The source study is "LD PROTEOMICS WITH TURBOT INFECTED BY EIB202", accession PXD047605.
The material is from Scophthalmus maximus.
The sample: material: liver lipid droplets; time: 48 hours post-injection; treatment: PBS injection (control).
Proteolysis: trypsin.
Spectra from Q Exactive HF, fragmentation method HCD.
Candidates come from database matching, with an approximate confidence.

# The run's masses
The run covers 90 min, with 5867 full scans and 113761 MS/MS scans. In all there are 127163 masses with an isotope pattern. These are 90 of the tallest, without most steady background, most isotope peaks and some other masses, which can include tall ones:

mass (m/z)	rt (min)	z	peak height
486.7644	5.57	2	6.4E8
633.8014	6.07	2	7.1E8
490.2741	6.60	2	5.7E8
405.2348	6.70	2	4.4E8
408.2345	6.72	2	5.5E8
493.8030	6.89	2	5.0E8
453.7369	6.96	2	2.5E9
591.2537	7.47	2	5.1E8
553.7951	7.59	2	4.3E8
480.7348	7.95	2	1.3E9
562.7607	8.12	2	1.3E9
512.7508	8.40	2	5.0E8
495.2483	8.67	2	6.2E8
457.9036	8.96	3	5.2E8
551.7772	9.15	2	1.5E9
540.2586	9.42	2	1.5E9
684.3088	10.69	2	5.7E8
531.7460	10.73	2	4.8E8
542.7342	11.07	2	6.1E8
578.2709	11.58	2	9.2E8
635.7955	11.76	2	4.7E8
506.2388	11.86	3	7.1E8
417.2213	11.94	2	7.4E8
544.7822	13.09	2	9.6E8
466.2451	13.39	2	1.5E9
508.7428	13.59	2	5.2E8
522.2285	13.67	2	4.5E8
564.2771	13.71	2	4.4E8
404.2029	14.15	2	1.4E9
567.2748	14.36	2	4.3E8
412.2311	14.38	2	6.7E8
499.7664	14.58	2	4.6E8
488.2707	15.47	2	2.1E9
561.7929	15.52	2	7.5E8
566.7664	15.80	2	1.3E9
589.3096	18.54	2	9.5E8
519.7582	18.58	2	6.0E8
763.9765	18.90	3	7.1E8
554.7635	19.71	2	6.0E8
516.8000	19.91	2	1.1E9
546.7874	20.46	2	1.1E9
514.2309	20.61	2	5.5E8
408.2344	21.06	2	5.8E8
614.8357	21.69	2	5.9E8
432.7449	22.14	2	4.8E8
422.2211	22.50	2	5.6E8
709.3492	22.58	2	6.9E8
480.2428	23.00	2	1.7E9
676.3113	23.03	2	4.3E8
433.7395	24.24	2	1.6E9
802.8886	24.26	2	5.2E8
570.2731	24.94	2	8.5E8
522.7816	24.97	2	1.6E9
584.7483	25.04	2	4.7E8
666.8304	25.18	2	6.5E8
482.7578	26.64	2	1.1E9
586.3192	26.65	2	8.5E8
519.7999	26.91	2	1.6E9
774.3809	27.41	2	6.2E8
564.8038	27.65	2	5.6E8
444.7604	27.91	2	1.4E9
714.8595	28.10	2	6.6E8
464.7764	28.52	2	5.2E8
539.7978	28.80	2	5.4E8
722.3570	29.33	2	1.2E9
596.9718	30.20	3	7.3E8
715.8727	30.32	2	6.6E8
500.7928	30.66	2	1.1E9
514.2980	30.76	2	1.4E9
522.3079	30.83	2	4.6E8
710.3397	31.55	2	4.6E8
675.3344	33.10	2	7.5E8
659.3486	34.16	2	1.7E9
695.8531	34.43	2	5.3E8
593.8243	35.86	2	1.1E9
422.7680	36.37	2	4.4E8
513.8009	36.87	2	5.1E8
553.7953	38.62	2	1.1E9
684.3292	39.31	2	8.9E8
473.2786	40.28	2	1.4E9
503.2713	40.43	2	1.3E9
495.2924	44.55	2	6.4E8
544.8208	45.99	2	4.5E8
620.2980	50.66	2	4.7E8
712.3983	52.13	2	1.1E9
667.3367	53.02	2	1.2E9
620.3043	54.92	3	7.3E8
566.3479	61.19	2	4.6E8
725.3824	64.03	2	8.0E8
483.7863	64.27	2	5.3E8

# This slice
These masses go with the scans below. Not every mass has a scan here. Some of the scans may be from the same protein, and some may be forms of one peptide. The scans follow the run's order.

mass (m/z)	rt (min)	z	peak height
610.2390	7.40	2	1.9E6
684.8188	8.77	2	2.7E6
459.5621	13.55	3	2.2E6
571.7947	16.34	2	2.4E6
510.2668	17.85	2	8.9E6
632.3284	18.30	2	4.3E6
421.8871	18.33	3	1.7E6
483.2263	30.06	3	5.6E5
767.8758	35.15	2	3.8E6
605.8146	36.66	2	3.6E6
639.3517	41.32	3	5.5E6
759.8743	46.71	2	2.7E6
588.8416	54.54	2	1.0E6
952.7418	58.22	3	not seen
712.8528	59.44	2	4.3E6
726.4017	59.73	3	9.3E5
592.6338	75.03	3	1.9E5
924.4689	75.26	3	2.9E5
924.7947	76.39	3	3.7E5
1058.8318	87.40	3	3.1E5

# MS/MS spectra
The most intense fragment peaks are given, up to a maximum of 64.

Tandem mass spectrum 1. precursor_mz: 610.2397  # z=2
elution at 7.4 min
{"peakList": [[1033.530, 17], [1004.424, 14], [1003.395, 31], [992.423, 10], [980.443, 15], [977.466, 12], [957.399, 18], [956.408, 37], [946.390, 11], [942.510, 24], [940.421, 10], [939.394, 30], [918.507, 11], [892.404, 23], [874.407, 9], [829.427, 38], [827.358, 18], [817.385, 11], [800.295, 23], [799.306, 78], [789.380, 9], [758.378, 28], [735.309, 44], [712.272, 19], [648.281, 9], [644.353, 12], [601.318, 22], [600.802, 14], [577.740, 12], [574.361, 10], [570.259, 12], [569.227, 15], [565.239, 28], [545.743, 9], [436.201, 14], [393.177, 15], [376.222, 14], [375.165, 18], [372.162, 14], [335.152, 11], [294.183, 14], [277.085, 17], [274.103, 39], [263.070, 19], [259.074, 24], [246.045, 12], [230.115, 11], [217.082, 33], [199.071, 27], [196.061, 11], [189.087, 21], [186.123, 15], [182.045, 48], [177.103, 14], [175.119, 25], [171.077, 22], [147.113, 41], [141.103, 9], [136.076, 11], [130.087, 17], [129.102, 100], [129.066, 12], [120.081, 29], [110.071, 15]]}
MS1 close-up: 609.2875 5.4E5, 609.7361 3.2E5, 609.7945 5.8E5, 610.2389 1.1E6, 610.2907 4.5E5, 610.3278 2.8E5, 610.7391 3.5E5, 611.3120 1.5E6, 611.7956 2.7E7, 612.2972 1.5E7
What each peak is: 175.119: y1 +R | 335.152: y2 +C(cam) | 436.201: y3 +T | 565.239: y4 +E | 712.272: y5 +M(ox) | 799.306: y6 +S | 946.390: y7 +F | 1003.395: y8 +G | 217.082: b2 +TD | 274.103: b3 +G | 648.281: y5-CH4SO | 735.309: y6-CH4SO | 939.394: y8-CH4SO | 199.071: b2-H2O | 189.087: a2 | 120.081: F immonium
Best candidate: TDGFSM(ox)ETC(cam)R
Estimated confidence: 0.99

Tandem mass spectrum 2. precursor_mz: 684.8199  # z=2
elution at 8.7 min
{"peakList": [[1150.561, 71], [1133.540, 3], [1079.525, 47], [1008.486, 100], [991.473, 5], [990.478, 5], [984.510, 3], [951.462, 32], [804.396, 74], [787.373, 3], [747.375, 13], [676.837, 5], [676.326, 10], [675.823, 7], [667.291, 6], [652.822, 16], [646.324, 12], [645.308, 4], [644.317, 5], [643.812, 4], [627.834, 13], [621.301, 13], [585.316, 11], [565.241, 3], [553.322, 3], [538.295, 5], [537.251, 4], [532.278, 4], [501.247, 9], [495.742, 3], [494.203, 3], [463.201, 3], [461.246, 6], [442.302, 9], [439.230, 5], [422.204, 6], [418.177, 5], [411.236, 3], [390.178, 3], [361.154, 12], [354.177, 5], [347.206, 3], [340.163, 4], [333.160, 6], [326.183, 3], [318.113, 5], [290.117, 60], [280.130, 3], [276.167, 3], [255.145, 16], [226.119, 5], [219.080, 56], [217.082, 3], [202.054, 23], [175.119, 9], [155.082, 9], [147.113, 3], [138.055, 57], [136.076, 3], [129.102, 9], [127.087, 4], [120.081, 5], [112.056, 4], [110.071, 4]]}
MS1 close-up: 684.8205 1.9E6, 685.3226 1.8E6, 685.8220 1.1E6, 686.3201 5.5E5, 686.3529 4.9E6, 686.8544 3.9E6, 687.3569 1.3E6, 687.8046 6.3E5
What each peak is: 175.119: y1 +R | 276.167: y2 +T | 347.206: y3 +A | 461.246: y4 +N | 646.324: y6 +NA | 747.375: y7 +T | 804.396: y8 +G | 951.462: y9 +F | 1008.486: y10 +G | 1079.525: y11 +A | 1150.561: y12 +A | 219.080: b2 +AM(ox) | 290.117: b3 +A | 361.154: b4 +A | 418.177: b5 +G | 565.241: b6 +F | 787.373: y8-NH3 | 990.478: y10-H2O | 495.742: y10-H2O 2+ | 1133.540: y12-NH3 | 155.082: b2-CH4SO | 226.119: b3-CH4SO | 354.177: b5-CH4SO | 501.247: b6-CH4SO | 333.160: a4 | 390.178: a5 | 537.251: a6 | 652.822: prec-CH4SO 2+ | 120.081: F immonium | 991.473: y10-H2O iso1
Best candidate: AM(ox)AAGFGTNANATR
Estimated confidence: 0.99

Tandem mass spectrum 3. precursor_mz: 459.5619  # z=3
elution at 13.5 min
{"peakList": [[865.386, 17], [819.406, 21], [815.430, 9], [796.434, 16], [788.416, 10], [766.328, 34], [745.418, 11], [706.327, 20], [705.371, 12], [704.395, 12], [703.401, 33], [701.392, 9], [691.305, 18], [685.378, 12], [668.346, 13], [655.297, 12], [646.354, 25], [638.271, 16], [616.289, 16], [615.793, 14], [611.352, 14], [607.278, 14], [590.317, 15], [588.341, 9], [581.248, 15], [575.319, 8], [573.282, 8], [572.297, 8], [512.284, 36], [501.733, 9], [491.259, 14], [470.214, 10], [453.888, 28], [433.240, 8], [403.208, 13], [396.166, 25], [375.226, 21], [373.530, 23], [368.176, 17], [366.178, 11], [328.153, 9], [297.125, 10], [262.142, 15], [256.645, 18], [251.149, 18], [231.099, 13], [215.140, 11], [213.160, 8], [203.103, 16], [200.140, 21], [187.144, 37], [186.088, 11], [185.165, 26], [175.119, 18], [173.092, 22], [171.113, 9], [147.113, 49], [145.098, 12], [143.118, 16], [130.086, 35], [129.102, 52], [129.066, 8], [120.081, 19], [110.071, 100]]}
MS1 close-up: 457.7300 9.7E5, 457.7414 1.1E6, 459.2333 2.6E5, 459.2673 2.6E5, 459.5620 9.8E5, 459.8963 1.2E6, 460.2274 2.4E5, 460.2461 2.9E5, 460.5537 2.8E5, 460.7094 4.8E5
What each peak is: 147.113: y1 +K | 262.142: y2 +D | 375.226: y3 +L | 512.284: y4 +H | 256.645: y4 2+ | 611.352: y5 +V | 796.434: y7 +GQ | 491.259: y9 2+ +GQ | 373.530: y10 3+ +H | 396.166: b3 +(pyro)-QFH | 581.248: b5 +GQ | 638.271: b6 +G | 766.328: b7 +Q | 865.386: b8 +V | 501.733: b9 2+ +H | 615.793: b11 2+ +LD | 129.102: y1-H2O | 130.086: y1-NH3 | 607.278: b11-NH3 2+ | 368.176: a3 | 453.888: prec-NH3 3+ | 186.088: GQ internal | 251.149: HL internal | 366.178: HLD internal | 470.214: FHGQ internal | 110.071: H immonium | 120.081: F immonium | 616.289: b11 2+ iso1
Best candidate: (pyro)-QFHGQGQVHLDK
Estimated confidence: 0.99

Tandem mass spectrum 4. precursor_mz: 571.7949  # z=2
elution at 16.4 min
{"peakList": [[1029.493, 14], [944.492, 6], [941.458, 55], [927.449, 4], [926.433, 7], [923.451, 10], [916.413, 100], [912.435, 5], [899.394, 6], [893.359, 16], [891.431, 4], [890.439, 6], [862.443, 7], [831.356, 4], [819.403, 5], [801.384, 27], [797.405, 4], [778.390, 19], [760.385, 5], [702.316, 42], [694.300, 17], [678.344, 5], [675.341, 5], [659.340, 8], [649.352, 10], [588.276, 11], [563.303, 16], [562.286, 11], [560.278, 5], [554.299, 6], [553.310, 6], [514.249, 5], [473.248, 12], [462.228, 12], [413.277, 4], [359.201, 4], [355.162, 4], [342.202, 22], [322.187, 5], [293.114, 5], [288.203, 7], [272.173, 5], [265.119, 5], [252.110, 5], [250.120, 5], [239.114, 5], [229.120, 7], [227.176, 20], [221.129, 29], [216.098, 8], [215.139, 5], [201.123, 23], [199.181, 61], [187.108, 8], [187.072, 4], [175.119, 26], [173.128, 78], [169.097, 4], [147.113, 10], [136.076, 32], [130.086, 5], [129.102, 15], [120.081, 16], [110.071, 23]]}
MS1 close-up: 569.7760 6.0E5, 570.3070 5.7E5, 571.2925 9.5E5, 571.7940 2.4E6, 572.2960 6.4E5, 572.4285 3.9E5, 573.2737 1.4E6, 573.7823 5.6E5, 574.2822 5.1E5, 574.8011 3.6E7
What each peak is: 175.119: y1 +R | 272.173: y2 +P | 359.201: y3 +S | 473.248: y4 +N | 588.276: y5 +D | 702.316: y6 +N | 801.384: y7 +V | 916.413: y8 +D | 1029.493: y9 +L | 227.176: b2 +LL | 342.202: b3 +D | 899.394: y8-NH3 | 199.181: a2
Best candidate: LLDVNDNSPR
Estimated confidence: 0.99

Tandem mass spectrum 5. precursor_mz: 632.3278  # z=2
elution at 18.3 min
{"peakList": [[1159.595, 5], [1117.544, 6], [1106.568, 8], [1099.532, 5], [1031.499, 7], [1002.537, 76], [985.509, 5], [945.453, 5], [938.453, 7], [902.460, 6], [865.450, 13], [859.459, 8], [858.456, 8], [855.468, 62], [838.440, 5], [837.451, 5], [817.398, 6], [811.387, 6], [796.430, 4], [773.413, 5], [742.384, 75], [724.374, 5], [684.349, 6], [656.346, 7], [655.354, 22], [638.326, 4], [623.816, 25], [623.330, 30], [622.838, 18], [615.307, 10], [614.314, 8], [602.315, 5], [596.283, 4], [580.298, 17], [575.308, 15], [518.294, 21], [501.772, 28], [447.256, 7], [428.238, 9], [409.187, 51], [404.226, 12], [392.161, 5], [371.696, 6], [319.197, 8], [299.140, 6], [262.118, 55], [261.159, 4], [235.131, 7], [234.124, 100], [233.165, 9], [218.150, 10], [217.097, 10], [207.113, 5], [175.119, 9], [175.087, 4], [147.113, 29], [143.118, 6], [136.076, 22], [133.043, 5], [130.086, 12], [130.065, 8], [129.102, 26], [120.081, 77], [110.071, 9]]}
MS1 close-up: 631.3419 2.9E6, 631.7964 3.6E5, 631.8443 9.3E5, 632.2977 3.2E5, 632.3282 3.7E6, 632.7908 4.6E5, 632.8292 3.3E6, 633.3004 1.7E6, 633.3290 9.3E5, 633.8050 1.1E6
What each peak is: 147.113: y1 +K | 218.150: y2 +A | 319.197: y3 +T | 447.256: y4 +Q | 518.294: y5 +A | 655.354: y6 +H | 742.384: y7 +S | 371.696: y7 2+ | 855.468: y8 +L | 428.238: y8 2+ | 1002.537: y9 +F | 501.772: y9 2+ | 575.308: y10 2+ +F | 262.118: b2 +NF | 409.187: b3 +F | 817.398: b7 | 945.453: b8 +Q | 1117.544: b10 +TA | 129.102: y1-H2O | 130.086: y1-NH3 | 638.326: y6-NH3 | 724.374: y7-H2O | 837.451: y8-H2O | 838.440: y8-NH3 | 985.509: y9-NH3 | 392.161: b3-NH3 | 1099.532: b10-H2O | 234.124: a2 | 623.816: prec-NH3 2+ | 233.165: FL-CO internal | 261.159: FL internal | 110.071: H immonium | 120.081: F immonium
Best candidate: NFFLSHAQTAK
Estimated confidence: 0.99

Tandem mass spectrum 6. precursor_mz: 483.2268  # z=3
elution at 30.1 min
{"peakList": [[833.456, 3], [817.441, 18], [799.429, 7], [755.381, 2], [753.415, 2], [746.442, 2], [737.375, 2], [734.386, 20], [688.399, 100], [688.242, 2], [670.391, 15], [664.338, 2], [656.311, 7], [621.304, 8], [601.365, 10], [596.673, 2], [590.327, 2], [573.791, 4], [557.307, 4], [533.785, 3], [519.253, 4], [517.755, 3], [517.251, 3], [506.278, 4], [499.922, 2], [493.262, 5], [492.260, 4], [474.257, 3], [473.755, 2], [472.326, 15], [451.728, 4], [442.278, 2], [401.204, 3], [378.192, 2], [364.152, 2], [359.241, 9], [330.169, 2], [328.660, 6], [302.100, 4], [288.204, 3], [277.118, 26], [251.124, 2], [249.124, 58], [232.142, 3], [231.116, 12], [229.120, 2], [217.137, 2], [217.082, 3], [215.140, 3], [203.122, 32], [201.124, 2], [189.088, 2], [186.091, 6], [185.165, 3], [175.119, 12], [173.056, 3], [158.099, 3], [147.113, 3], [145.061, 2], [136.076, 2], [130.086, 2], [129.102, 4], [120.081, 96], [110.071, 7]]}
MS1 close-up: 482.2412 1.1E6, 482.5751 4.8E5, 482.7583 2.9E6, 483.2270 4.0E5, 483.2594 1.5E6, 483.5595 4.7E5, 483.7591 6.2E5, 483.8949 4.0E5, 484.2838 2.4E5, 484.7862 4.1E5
What each peak is: 175.119: y1 +R | 232.142: y2 +G | 519.253: y5 +SAE | 656.311: y6 +H | 328.660: y6 2+ | 755.381: y7 +V | 378.192: y7 2+ | 451.728: y8 2+ +F | 517.251: y9 2+ +M | 573.791: y10 2+ +L | 173.056: b2 +DG | 302.100: b3 +E | 251.124: y5-H2O 2+ | 737.375: y7-H2O | 145.061: a2 | 110.071: H immonium | 120.081: F immonium | 517.755: y9 2+ iso1
Best candidate: DGELMFVHSAEGR
Estimated confidence: 0.99
Probably mixed in: FESELAIR [z=2] - 277.118: b2 | 288.204: y2 | 359.241: y3 | 364.152: b3 | 472.326: y4 | 601.365: y5 | 688.399: y6 | 817.441: y7

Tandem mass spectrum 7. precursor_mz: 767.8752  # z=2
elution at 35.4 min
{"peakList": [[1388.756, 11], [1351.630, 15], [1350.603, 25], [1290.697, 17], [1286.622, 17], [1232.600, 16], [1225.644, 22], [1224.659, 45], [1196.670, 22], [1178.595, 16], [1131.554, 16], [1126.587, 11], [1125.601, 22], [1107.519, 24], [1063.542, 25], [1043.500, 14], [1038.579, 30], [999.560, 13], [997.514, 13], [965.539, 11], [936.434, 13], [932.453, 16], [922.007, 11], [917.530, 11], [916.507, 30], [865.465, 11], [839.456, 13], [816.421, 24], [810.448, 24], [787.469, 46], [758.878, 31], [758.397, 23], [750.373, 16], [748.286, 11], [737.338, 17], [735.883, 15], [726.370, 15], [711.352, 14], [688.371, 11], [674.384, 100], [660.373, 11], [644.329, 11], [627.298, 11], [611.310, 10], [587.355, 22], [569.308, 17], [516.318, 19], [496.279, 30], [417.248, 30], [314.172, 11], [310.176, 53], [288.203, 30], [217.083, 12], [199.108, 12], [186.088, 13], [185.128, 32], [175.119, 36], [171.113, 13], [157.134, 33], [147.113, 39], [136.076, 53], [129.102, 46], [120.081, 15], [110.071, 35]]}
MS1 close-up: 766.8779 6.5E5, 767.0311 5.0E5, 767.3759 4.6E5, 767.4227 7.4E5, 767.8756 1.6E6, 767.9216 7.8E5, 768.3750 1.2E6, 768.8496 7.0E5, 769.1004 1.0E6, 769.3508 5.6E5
What each peak is: 175.119: y1 +R | 288.203: y2 +L | 417.248: y3 +E | 516.318: y4 +V | 587.355: y5 +A | 674.384: y6 +S | 787.469: y7 +I | 916.507: y8 +E | 1063.542: y9 +M(ox) | 1178.595: y10 +D | 1350.603: y12 +GD | 185.128: b2 +LA | 748.286: b7 | 1286.622: y12-CH4SO | 157.134: a2 | 758.878: prec-H2O 2+
Best candidate: LAGDDM(ox)EISAVELR
Estimated confidence: 0.99

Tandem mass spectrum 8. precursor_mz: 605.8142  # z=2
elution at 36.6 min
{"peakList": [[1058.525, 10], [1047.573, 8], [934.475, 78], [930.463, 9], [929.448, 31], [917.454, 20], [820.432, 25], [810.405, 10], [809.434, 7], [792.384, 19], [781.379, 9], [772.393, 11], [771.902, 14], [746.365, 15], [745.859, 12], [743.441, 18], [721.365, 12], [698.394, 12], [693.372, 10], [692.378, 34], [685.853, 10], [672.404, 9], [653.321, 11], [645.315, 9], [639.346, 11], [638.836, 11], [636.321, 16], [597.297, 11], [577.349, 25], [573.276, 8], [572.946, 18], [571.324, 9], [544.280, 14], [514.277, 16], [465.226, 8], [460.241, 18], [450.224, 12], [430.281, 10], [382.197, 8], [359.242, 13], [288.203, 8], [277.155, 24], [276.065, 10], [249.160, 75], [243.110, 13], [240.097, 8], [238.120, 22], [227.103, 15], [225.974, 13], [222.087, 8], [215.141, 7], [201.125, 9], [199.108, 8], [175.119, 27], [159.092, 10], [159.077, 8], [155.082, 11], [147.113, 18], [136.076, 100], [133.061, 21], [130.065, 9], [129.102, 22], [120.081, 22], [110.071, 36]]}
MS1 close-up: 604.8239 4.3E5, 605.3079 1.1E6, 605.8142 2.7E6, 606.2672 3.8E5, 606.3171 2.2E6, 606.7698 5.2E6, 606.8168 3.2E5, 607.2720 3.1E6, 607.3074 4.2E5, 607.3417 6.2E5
What each peak is: 175.119: y1 +R | 288.203: y2 +L | 359.242: y3 +A | 430.281: y4 +A | 577.349: y5 +F | 692.378: y6 +D | 820.432: y7 +Q | 934.475: y8 +N | 1047.573: y9 +L | 277.155: b2 +YL | 917.454: y8-NH3 | 249.160: a2 | 597.297: prec-NH3 2+ | 243.110: NQ internal | 120.081: F immonium | 136.076: Y immonium
Best candidate: YLNQDFAALR
Estimated confidence: 0.99

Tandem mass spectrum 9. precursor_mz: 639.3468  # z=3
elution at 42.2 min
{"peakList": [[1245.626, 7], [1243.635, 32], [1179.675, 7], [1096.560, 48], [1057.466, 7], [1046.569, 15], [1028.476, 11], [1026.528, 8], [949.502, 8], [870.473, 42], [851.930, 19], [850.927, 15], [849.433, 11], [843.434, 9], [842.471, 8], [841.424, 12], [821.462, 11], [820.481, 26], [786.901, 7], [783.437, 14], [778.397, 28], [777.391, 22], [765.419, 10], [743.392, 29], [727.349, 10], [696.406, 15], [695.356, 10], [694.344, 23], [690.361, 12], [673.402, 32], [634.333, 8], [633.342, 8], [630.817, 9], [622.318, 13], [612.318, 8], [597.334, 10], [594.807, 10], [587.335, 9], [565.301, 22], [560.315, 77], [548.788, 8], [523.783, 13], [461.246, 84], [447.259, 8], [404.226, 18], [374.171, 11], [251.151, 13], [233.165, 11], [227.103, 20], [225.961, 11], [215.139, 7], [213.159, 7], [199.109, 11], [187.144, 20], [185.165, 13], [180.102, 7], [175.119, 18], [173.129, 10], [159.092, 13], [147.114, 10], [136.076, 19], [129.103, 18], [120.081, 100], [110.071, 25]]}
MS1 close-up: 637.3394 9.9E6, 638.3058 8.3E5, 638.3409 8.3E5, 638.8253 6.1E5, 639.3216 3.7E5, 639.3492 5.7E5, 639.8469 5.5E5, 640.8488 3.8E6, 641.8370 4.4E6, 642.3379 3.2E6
What each peak is: 175.119: y1 +R | 404.226: y4 +GAT | 461.246: y5 +G | 560.315: y6 +V | 673.402: y7 +I | 820.481: y8 +F | 949.502: y9 +E | 1046.569: y10 +P | 523.783: y10 2+ | 597.334: b5 | 696.406: b6 +V | 783.437: b7 +S | 870.473: b8 +S | 1096.560: b10 +PE | 548.788: b10 2+ | 1243.635: b11 +F | 622.318: b11 2+ | 765.419: b7-H2O | 842.471: a8 | 633.342: prec-H2O 3+ | 185.165: LV-CO internal | 199.109: PT internal | 213.159: LV internal | 227.103: PE internal | 374.171: PEF internal | 120.081: F immonium
Best candidate: RPTELVSSPEFIVGGATR
Estimated confidence: 0.99

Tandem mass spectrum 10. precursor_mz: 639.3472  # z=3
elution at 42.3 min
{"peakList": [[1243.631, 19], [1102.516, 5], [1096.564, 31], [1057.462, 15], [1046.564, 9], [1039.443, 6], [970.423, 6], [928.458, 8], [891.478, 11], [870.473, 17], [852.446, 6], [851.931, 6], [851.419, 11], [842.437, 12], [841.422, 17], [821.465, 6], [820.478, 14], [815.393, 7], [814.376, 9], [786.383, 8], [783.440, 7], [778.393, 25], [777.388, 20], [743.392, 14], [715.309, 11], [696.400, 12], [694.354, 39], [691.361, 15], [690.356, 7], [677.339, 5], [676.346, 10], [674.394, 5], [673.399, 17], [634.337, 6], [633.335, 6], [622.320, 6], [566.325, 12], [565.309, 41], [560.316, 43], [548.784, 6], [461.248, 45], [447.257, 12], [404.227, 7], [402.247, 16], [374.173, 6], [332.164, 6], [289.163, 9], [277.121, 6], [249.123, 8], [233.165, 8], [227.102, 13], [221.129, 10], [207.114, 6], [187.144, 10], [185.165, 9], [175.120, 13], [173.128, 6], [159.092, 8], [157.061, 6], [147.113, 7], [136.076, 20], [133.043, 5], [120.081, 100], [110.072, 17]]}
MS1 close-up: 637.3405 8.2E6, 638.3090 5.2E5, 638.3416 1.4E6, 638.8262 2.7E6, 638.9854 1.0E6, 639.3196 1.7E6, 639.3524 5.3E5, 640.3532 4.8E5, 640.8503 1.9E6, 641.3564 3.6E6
The same precursor as scan 9 and at about the same time. Recurring here: that scan's b11 2+, y1, y4, y5, y6, y7, y8 and y10.
What each peak is: 175.120: y1 +R | 404.227: y4 +GAT | 461.248: y5 +G | 560.316: y6 +V | 673.399: y7 +I | 820.478: y8 +F | 1046.564: y10 +PE | 696.400: b6 | 783.440: b7 +S | 870.473: b8 +S | 1096.564: b10 +PE | 548.784: b10 2+ | 1243.631: b11 +F | 622.320: b11 2+ | 852.446: b8-H2O | 633.335: prec-H2O 3+ | 227.102: PE internal | 277.121: EF internal | 374.173: PEF internal | 120.081: F immonium
Best candidate: RPTELVSSPEFIVGGATR
Estimated confidence: 0.99
Probably mixed in: FTVDHDVSSSFEYLNR [z=3] - 249.123: b2 | 289.163: y2 | 402.247: y3 | 565.309: y4 | 694.354: y5 | 715.309: b6 | 814.376: b7 | 841.422: y6 | 928.458: y7 | 1102.516: y9

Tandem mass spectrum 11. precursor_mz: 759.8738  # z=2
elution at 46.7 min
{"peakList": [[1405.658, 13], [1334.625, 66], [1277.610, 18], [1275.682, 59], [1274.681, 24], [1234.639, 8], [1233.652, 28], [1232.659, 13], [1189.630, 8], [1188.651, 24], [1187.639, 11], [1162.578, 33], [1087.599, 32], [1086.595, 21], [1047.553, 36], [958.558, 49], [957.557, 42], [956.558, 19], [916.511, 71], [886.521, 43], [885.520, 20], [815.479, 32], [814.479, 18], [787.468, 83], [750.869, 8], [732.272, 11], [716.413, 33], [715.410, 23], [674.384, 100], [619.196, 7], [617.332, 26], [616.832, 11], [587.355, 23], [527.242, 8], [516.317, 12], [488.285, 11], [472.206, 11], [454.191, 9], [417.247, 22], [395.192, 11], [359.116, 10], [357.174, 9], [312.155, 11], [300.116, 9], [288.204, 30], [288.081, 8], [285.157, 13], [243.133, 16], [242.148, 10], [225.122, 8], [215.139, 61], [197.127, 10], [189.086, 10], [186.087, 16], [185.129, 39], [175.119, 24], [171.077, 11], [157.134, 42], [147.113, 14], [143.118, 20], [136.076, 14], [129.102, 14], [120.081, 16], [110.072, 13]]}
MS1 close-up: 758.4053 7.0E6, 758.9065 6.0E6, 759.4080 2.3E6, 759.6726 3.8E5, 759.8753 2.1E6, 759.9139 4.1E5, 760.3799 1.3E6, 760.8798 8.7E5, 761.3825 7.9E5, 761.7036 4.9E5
Against scan 7, this peptide measures about 16.00 Da lighter. Shared peaks include that scan's y1, y2, y3, y4, y5, y6, y7 and y8. Moved by the same mass: that scan's y9 to 1047.553, y10 to 1162.578, y12 to 1334.625.
What each peak is: 175.119: y1 +R | 288.204: y2 +L | 417.247: y3 +E | 516.317: y4 +V | 587.355: y5 +A | 674.384: y6 +S | 787.468: y7 +I | 916.511: y8 +E | 1047.553: y9 +M | 1162.578: y10 +D | 1277.610: y11 +D | 1334.625: y12 +G | 1405.658: y13 +A | 185.129: b2 +LA | 242.148: b3 +G | 357.174: b4 +D | 472.206: b5 +D | 454.191: b5-H2O | 157.134: a2 | 750.869: prec-H2O 2+ | 215.139: EI-CO internal | 225.122: EI-H2O internal | 243.133: EI internal | 288.081: GDD internal
Best candidate: LAGDDMEISAVELR
Estimated confidence: 0.99

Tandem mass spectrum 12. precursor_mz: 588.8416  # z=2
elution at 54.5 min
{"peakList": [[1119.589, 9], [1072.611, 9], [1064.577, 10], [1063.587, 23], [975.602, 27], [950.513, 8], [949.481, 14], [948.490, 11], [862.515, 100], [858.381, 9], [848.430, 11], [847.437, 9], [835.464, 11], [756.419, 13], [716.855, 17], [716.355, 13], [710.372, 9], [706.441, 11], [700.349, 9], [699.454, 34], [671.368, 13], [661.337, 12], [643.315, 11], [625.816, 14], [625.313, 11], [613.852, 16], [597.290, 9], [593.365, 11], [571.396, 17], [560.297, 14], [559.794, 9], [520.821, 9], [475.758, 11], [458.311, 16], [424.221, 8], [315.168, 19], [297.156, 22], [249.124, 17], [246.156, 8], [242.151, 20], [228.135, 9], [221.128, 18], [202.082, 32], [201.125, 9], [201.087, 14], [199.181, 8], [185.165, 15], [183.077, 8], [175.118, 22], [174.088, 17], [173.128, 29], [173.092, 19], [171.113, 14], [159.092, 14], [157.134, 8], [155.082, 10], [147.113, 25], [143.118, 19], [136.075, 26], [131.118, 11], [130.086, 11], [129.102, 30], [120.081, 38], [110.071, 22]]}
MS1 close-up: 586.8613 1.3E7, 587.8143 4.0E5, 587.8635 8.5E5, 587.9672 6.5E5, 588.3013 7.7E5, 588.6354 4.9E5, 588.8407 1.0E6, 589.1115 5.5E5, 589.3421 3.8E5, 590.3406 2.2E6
What each peak is: 175.118: y1 +R | 246.156: y2 +A | 458.311: y4 +LV | 571.396: y5 +L | 699.454: y6 +Q | 862.515: y7 +Y | 975.602: y8 +I | 202.082: b2 +NS | 315.168: b3 +I | 297.156: b3-H2O | 174.088: a2 | 136.075: Y immonium
Best candidate: NSIYQLLVAR
Estimated confidence: 0.99

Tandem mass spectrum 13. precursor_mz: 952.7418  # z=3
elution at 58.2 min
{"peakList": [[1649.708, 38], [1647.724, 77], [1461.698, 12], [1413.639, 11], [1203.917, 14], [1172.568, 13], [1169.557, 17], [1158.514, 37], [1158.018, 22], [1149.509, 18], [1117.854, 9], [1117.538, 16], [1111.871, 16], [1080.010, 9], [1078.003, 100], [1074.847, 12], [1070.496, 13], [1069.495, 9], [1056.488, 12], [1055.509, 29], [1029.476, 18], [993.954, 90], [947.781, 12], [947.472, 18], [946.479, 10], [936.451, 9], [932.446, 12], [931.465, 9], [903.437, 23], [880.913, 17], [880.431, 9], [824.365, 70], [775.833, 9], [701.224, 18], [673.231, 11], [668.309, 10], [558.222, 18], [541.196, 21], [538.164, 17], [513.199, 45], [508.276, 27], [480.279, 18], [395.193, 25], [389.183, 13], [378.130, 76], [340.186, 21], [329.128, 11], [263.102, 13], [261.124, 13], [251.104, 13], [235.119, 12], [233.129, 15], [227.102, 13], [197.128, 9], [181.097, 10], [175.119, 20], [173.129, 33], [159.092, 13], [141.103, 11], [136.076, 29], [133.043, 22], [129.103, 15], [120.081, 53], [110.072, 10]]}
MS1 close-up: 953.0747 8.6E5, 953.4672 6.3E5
What each peak is: 175.119: y1 +R | 1055.509: y8 | 1169.557: y9 +N | 775.833: y12 2+ +HED | 1647.724: y13 +P | 824.365: y13 2+ | 880.913: y14 2+ +I | 993.954: y16 2+ +PE | 1029.476: y17 2+ +A | 1078.003: y18 2+ +P | 1158.018: y19 2+ +C(cam) | 263.102: b2 +FD | 378.130: b3 +D | 541.196: b4 +Y | 701.224: b5 +C(cam) | 1069.495: y18-NH3 2+ | 1149.509: y19-NH3 2+ | 513.199: a4 | 673.231: a5 | 227.102: PE internal | 235.119: PH internal | 329.128: C(cam)PA internal | 340.186: PEI internal | 395.193: PAPE internal | 508.276: PAPEI internal | 110.072: H immonium | 120.081: F immonium | 133.043: C(cam) immonium | 136.076: Y immonium | 1158.514: y19 2+ iso1
Best candidate: FDDYC(cam)PAPEIPHEDNPFFTC(cam)VER with an M+1 precursor
Estimated confidence: 0.99

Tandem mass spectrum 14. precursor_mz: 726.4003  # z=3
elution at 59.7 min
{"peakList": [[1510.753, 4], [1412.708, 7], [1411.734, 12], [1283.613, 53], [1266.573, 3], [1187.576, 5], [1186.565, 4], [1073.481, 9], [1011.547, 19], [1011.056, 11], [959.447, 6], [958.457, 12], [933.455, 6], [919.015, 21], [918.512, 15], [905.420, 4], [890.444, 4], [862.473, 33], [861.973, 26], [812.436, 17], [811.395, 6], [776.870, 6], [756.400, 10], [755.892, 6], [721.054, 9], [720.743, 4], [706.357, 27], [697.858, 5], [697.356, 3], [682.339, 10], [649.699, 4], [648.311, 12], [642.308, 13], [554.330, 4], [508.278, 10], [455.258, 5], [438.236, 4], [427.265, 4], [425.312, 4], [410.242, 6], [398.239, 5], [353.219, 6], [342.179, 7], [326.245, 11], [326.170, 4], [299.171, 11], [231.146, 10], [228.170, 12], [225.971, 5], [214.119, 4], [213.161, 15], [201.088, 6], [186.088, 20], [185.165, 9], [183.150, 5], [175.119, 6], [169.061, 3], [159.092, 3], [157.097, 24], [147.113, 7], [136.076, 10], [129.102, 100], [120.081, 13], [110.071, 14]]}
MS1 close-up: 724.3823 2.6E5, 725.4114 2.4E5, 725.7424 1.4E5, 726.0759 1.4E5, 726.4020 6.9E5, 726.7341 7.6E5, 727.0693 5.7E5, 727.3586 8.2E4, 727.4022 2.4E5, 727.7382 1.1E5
What each peak is: 147.113: y1 +K | 508.278: y4 +PTY | 682.339: y6 +SS | 811.395: y7 +E | 958.457: y8 +F | 1073.481: y9 +D | 1186.565: y10 +L | 1283.613: y11 +P | 642.308: y11 2+ | 1411.734: y12 +K | 706.357: y12 2+ | 1510.753: y13 +V | 755.892: y13 2+ | 812.436: y14 2+ +L | 861.973: y15 2+ +V | 918.512: y16 2+ +L | 1011.056: y18 2+ +GQ | 157.097: b2 +GV | 214.119: b3 +G | 342.179: b4 +Q | 455.258: b5 +L | 554.330: b6 +V | 1266.573: y11-NH3 | 697.356: y12-H2O 2+ | 697.858: y12-NH3 2+ | 438.236: b5-NH3 | 129.102: a2 | 427.265: a5 | 185.165: LV-CO internal | 186.088: GQ internal | 213.161: LV internal | 228.170: VK internal | 299.171: GQL internal | 326.170: PLD internal | 326.245: LVL internal | 398.239: VGQL internal | 425.312: LVLV internal | 120.081: F immonium | 136.076: Y immonium | 756.400: y13 2+ iso1 | 862.473: y15 2+ iso1 | 919.015: y16 2+ iso1 | 1187.576: y10 iso1
Best candidate: GVGQLVLVKPLDFESSPTYK
Estimated confidence: 0.99

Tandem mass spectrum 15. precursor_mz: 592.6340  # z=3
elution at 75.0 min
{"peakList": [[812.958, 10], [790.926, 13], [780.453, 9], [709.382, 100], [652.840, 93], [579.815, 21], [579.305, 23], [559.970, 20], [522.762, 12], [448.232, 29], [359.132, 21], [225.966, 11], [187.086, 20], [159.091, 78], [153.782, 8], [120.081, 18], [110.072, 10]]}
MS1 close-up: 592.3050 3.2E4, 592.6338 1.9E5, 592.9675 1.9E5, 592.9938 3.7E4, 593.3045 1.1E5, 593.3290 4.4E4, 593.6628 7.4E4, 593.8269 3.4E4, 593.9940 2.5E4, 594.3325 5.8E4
What each peak is: 448.232: y3 +WSR | 522.762: y8 2+ | 579.305: y9 2+ +L | 652.840: y10 2+ +F | 709.382: y11 2+ +L | 359.132: b3 +DGW | 120.081: F immonium | 159.091: W immonium
Best candidate: DGWLFLDRPLDWSR
Estimated confidence: 0.90

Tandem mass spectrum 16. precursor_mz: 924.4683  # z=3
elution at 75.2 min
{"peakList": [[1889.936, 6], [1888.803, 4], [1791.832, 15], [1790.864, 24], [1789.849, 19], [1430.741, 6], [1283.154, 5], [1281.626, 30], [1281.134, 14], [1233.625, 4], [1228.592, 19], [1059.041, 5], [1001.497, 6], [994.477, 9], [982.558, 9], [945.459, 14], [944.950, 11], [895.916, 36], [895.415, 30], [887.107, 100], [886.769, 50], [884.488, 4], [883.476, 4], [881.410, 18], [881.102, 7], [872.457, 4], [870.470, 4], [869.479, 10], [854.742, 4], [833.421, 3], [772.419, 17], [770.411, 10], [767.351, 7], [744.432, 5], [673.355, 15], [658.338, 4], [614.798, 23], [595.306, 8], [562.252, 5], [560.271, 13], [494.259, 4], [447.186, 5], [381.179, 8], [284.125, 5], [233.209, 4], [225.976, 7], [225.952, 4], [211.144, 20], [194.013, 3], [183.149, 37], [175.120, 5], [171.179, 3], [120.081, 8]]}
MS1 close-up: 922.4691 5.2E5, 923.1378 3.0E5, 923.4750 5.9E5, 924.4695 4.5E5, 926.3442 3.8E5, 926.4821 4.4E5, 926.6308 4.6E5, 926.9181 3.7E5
What each peak is: 175.120: y1 +R | 595.306: y4 +FC(cam)I | 767.351: y6 +GD | 881.410: y7 +N | 994.477: y8 +L | 1228.592: y10 +PH | 614.798: y10 2+ | 1789.849: y15 | 895.415: y15 2+ | 944.950: y16 2+ +V | 1001.497: y17 2+ +I | 1281.134: y22 2+ | 886.769: y23 3+ +P | 211.144: b2 +LP | 494.259: b5 +PGE | 770.411: b7 +YL | 883.476: b8 +I | 982.558: b9 +V | 183.149: a2 | 284.125: PGE internal | 381.179: PPGE internal | 447.186: PGEY internal | 560.271: PGEYL internal | 562.252: PSTFE internal | 673.355: PGEYLI internal | 120.081: F immonium | 887.107: y23 3+ iso1 | 895.916: y15 2+ iso1 | 945.459: y16 2+ iso1 | 1281.626: y22 2+ iso1 | 1790.864: y15 iso1
Best candidate: LPPGEYLIVPSTFEPHLNGDFC(cam)IR
Estimated confidence: 0.90

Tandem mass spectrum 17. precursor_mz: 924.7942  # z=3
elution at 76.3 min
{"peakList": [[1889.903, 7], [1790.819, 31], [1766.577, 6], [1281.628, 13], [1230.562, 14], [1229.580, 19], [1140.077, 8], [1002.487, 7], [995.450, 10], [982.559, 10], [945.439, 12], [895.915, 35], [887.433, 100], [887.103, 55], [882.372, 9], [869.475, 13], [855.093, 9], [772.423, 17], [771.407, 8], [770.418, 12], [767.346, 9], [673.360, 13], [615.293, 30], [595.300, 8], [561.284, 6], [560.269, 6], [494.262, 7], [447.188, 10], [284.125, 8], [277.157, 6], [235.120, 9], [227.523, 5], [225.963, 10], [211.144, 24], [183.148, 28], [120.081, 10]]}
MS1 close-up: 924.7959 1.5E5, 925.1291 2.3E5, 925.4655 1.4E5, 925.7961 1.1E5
Against scan 16, the neutral mass is about 0.98 Da heavier. Recurring here: that scan's b2, b5, b7, b9, y4 and y6. Moved by the same mass, divided by the ion's charge: scan 16's y7 to 882.372, y8 to 995.450, y10 to 1229.580, y10 2+ to 615.293, y15 to 1790.819.
What each peak is: 595.300: y4 | 767.346: y6 +GD | 882.372: y7 +N(deam) | 995.450: y8 +L | 1229.580: y10 +PH | 615.293: y10 2+ | 1790.819: y15 | 895.915: y15 2+ | 1889.903: y16 +V | 945.439: y16 2+ | 1140.077: y19 2+ +YLI | 1281.628: y22 2+ +PGE | 887.103: y23 3+ +P | 211.144: b2 +LP | 494.262: b5 +PGE | 770.418: b7 +YL | 982.559: b9 +IV | 183.148: a2 | 235.120: PH internal | 277.157: YL internal | 284.125: PGE internal | 447.188: PGEY internal | 560.269: PGEYL internal | 673.360: PGEYLI internal | 120.081: F immonium | 887.433: y23 3+ iso1
Best candidate: LPPGEYLIVPSTFEPHLN(deam)GDFC(cam)IR
Estimated confidence: 0.90

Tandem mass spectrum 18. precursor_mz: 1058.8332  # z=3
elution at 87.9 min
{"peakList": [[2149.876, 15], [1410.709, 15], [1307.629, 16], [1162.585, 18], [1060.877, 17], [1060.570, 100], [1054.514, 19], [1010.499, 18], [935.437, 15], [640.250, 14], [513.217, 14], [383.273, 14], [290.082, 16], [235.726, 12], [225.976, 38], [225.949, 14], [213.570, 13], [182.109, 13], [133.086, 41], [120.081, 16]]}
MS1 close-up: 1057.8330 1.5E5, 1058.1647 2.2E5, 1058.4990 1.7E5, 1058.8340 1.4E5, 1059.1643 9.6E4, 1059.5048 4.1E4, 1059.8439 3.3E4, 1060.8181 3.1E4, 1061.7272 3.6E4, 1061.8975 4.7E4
What each peak is: none made
Best candidate: unidentified

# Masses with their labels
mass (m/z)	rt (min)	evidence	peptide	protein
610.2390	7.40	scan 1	TDGFSM(ox)ETC(cam)R	calpain-2 (A0A2U9BNN7)
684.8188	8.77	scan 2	AM(ox)AAGFGTNANATR	calpain-2 (A0A2U9BNN7)
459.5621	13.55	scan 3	(pyro)-QFHGQGQVHLDK	calpain-2 (A0A2U9BNN7)
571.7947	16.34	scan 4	LLDVNDNSPR	GTP-binding protein REM 2 (A0A2U9AY68)
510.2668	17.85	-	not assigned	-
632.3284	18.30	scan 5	NFFLSHAQTAK	calpain-2 (A0A2U9BNN7)
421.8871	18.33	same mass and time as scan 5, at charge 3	NFFLSHAQTAK	calpain-2 (A0A2U9BNN7)
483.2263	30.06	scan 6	DGELMFVHSAEGR	calpain-2 (A0A2U9BNN7)
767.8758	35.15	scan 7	LAGDDM(ox)EISAVELR	calpain-2 (A0A2U9BNN7)
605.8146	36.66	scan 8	YLNQDFAALR	calpain-2 (A0A2U9BNN7)
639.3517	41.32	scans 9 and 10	RPTELVSSPEFIVGGATR	calpain-2 (A0A2U9BNN7)
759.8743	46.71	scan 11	LAGDDMEISAVELR	calpain-2 (A0A2U9BNN7)
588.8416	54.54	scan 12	NSIYQLLVAR	calpain-2 (A0A2U9BNN7)
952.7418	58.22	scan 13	FDDYC(cam)PAPEIPHEDNPFFTC(cam)VER with an M+1 precursor	GTP-binding protein REM 2 (A0A2U9AY68)
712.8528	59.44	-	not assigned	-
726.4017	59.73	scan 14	GVGQLVLVKPLDFESSPTYK	GTP-binding protein REM 2 (A0A2U9AY68)
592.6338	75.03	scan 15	DGWLFLDRPLDWSR	GTP-binding protein REM 2 (A0A2U9AY68)
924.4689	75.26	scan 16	LPPGEYLIVPSTFEPHLNGDFC(cam)IR	calpain-2 (A0A2U9BNN7)
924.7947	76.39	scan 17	LPPGEYLIVPSTFEPHLN(deam)GDFC(cam)IR	calpain-2 (A0A2U9BNN7)
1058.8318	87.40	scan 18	not assigned	-

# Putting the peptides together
- Scans 1, 2, 3, 5, 6, 7, 8, 9, 10, 11, 12, 16 and 17: 10 peptides of calpain-2 (SMAX5B_021586, A0A2U9BNN7). These scans cover residues 13-36, 77-94, 162-174, 436-458, 474-497, 538-551, 566-575 and 637-646 of its 697 residues.
- Scans 4, 13, 14 and 15: 4 peptides of GTP-binding protein REM 2 (SMAX5B_011825, A0A2U9AY68). These scans cover residues 395-408, 541-563, 877-896 and 1025-1034 of its 1189 residues.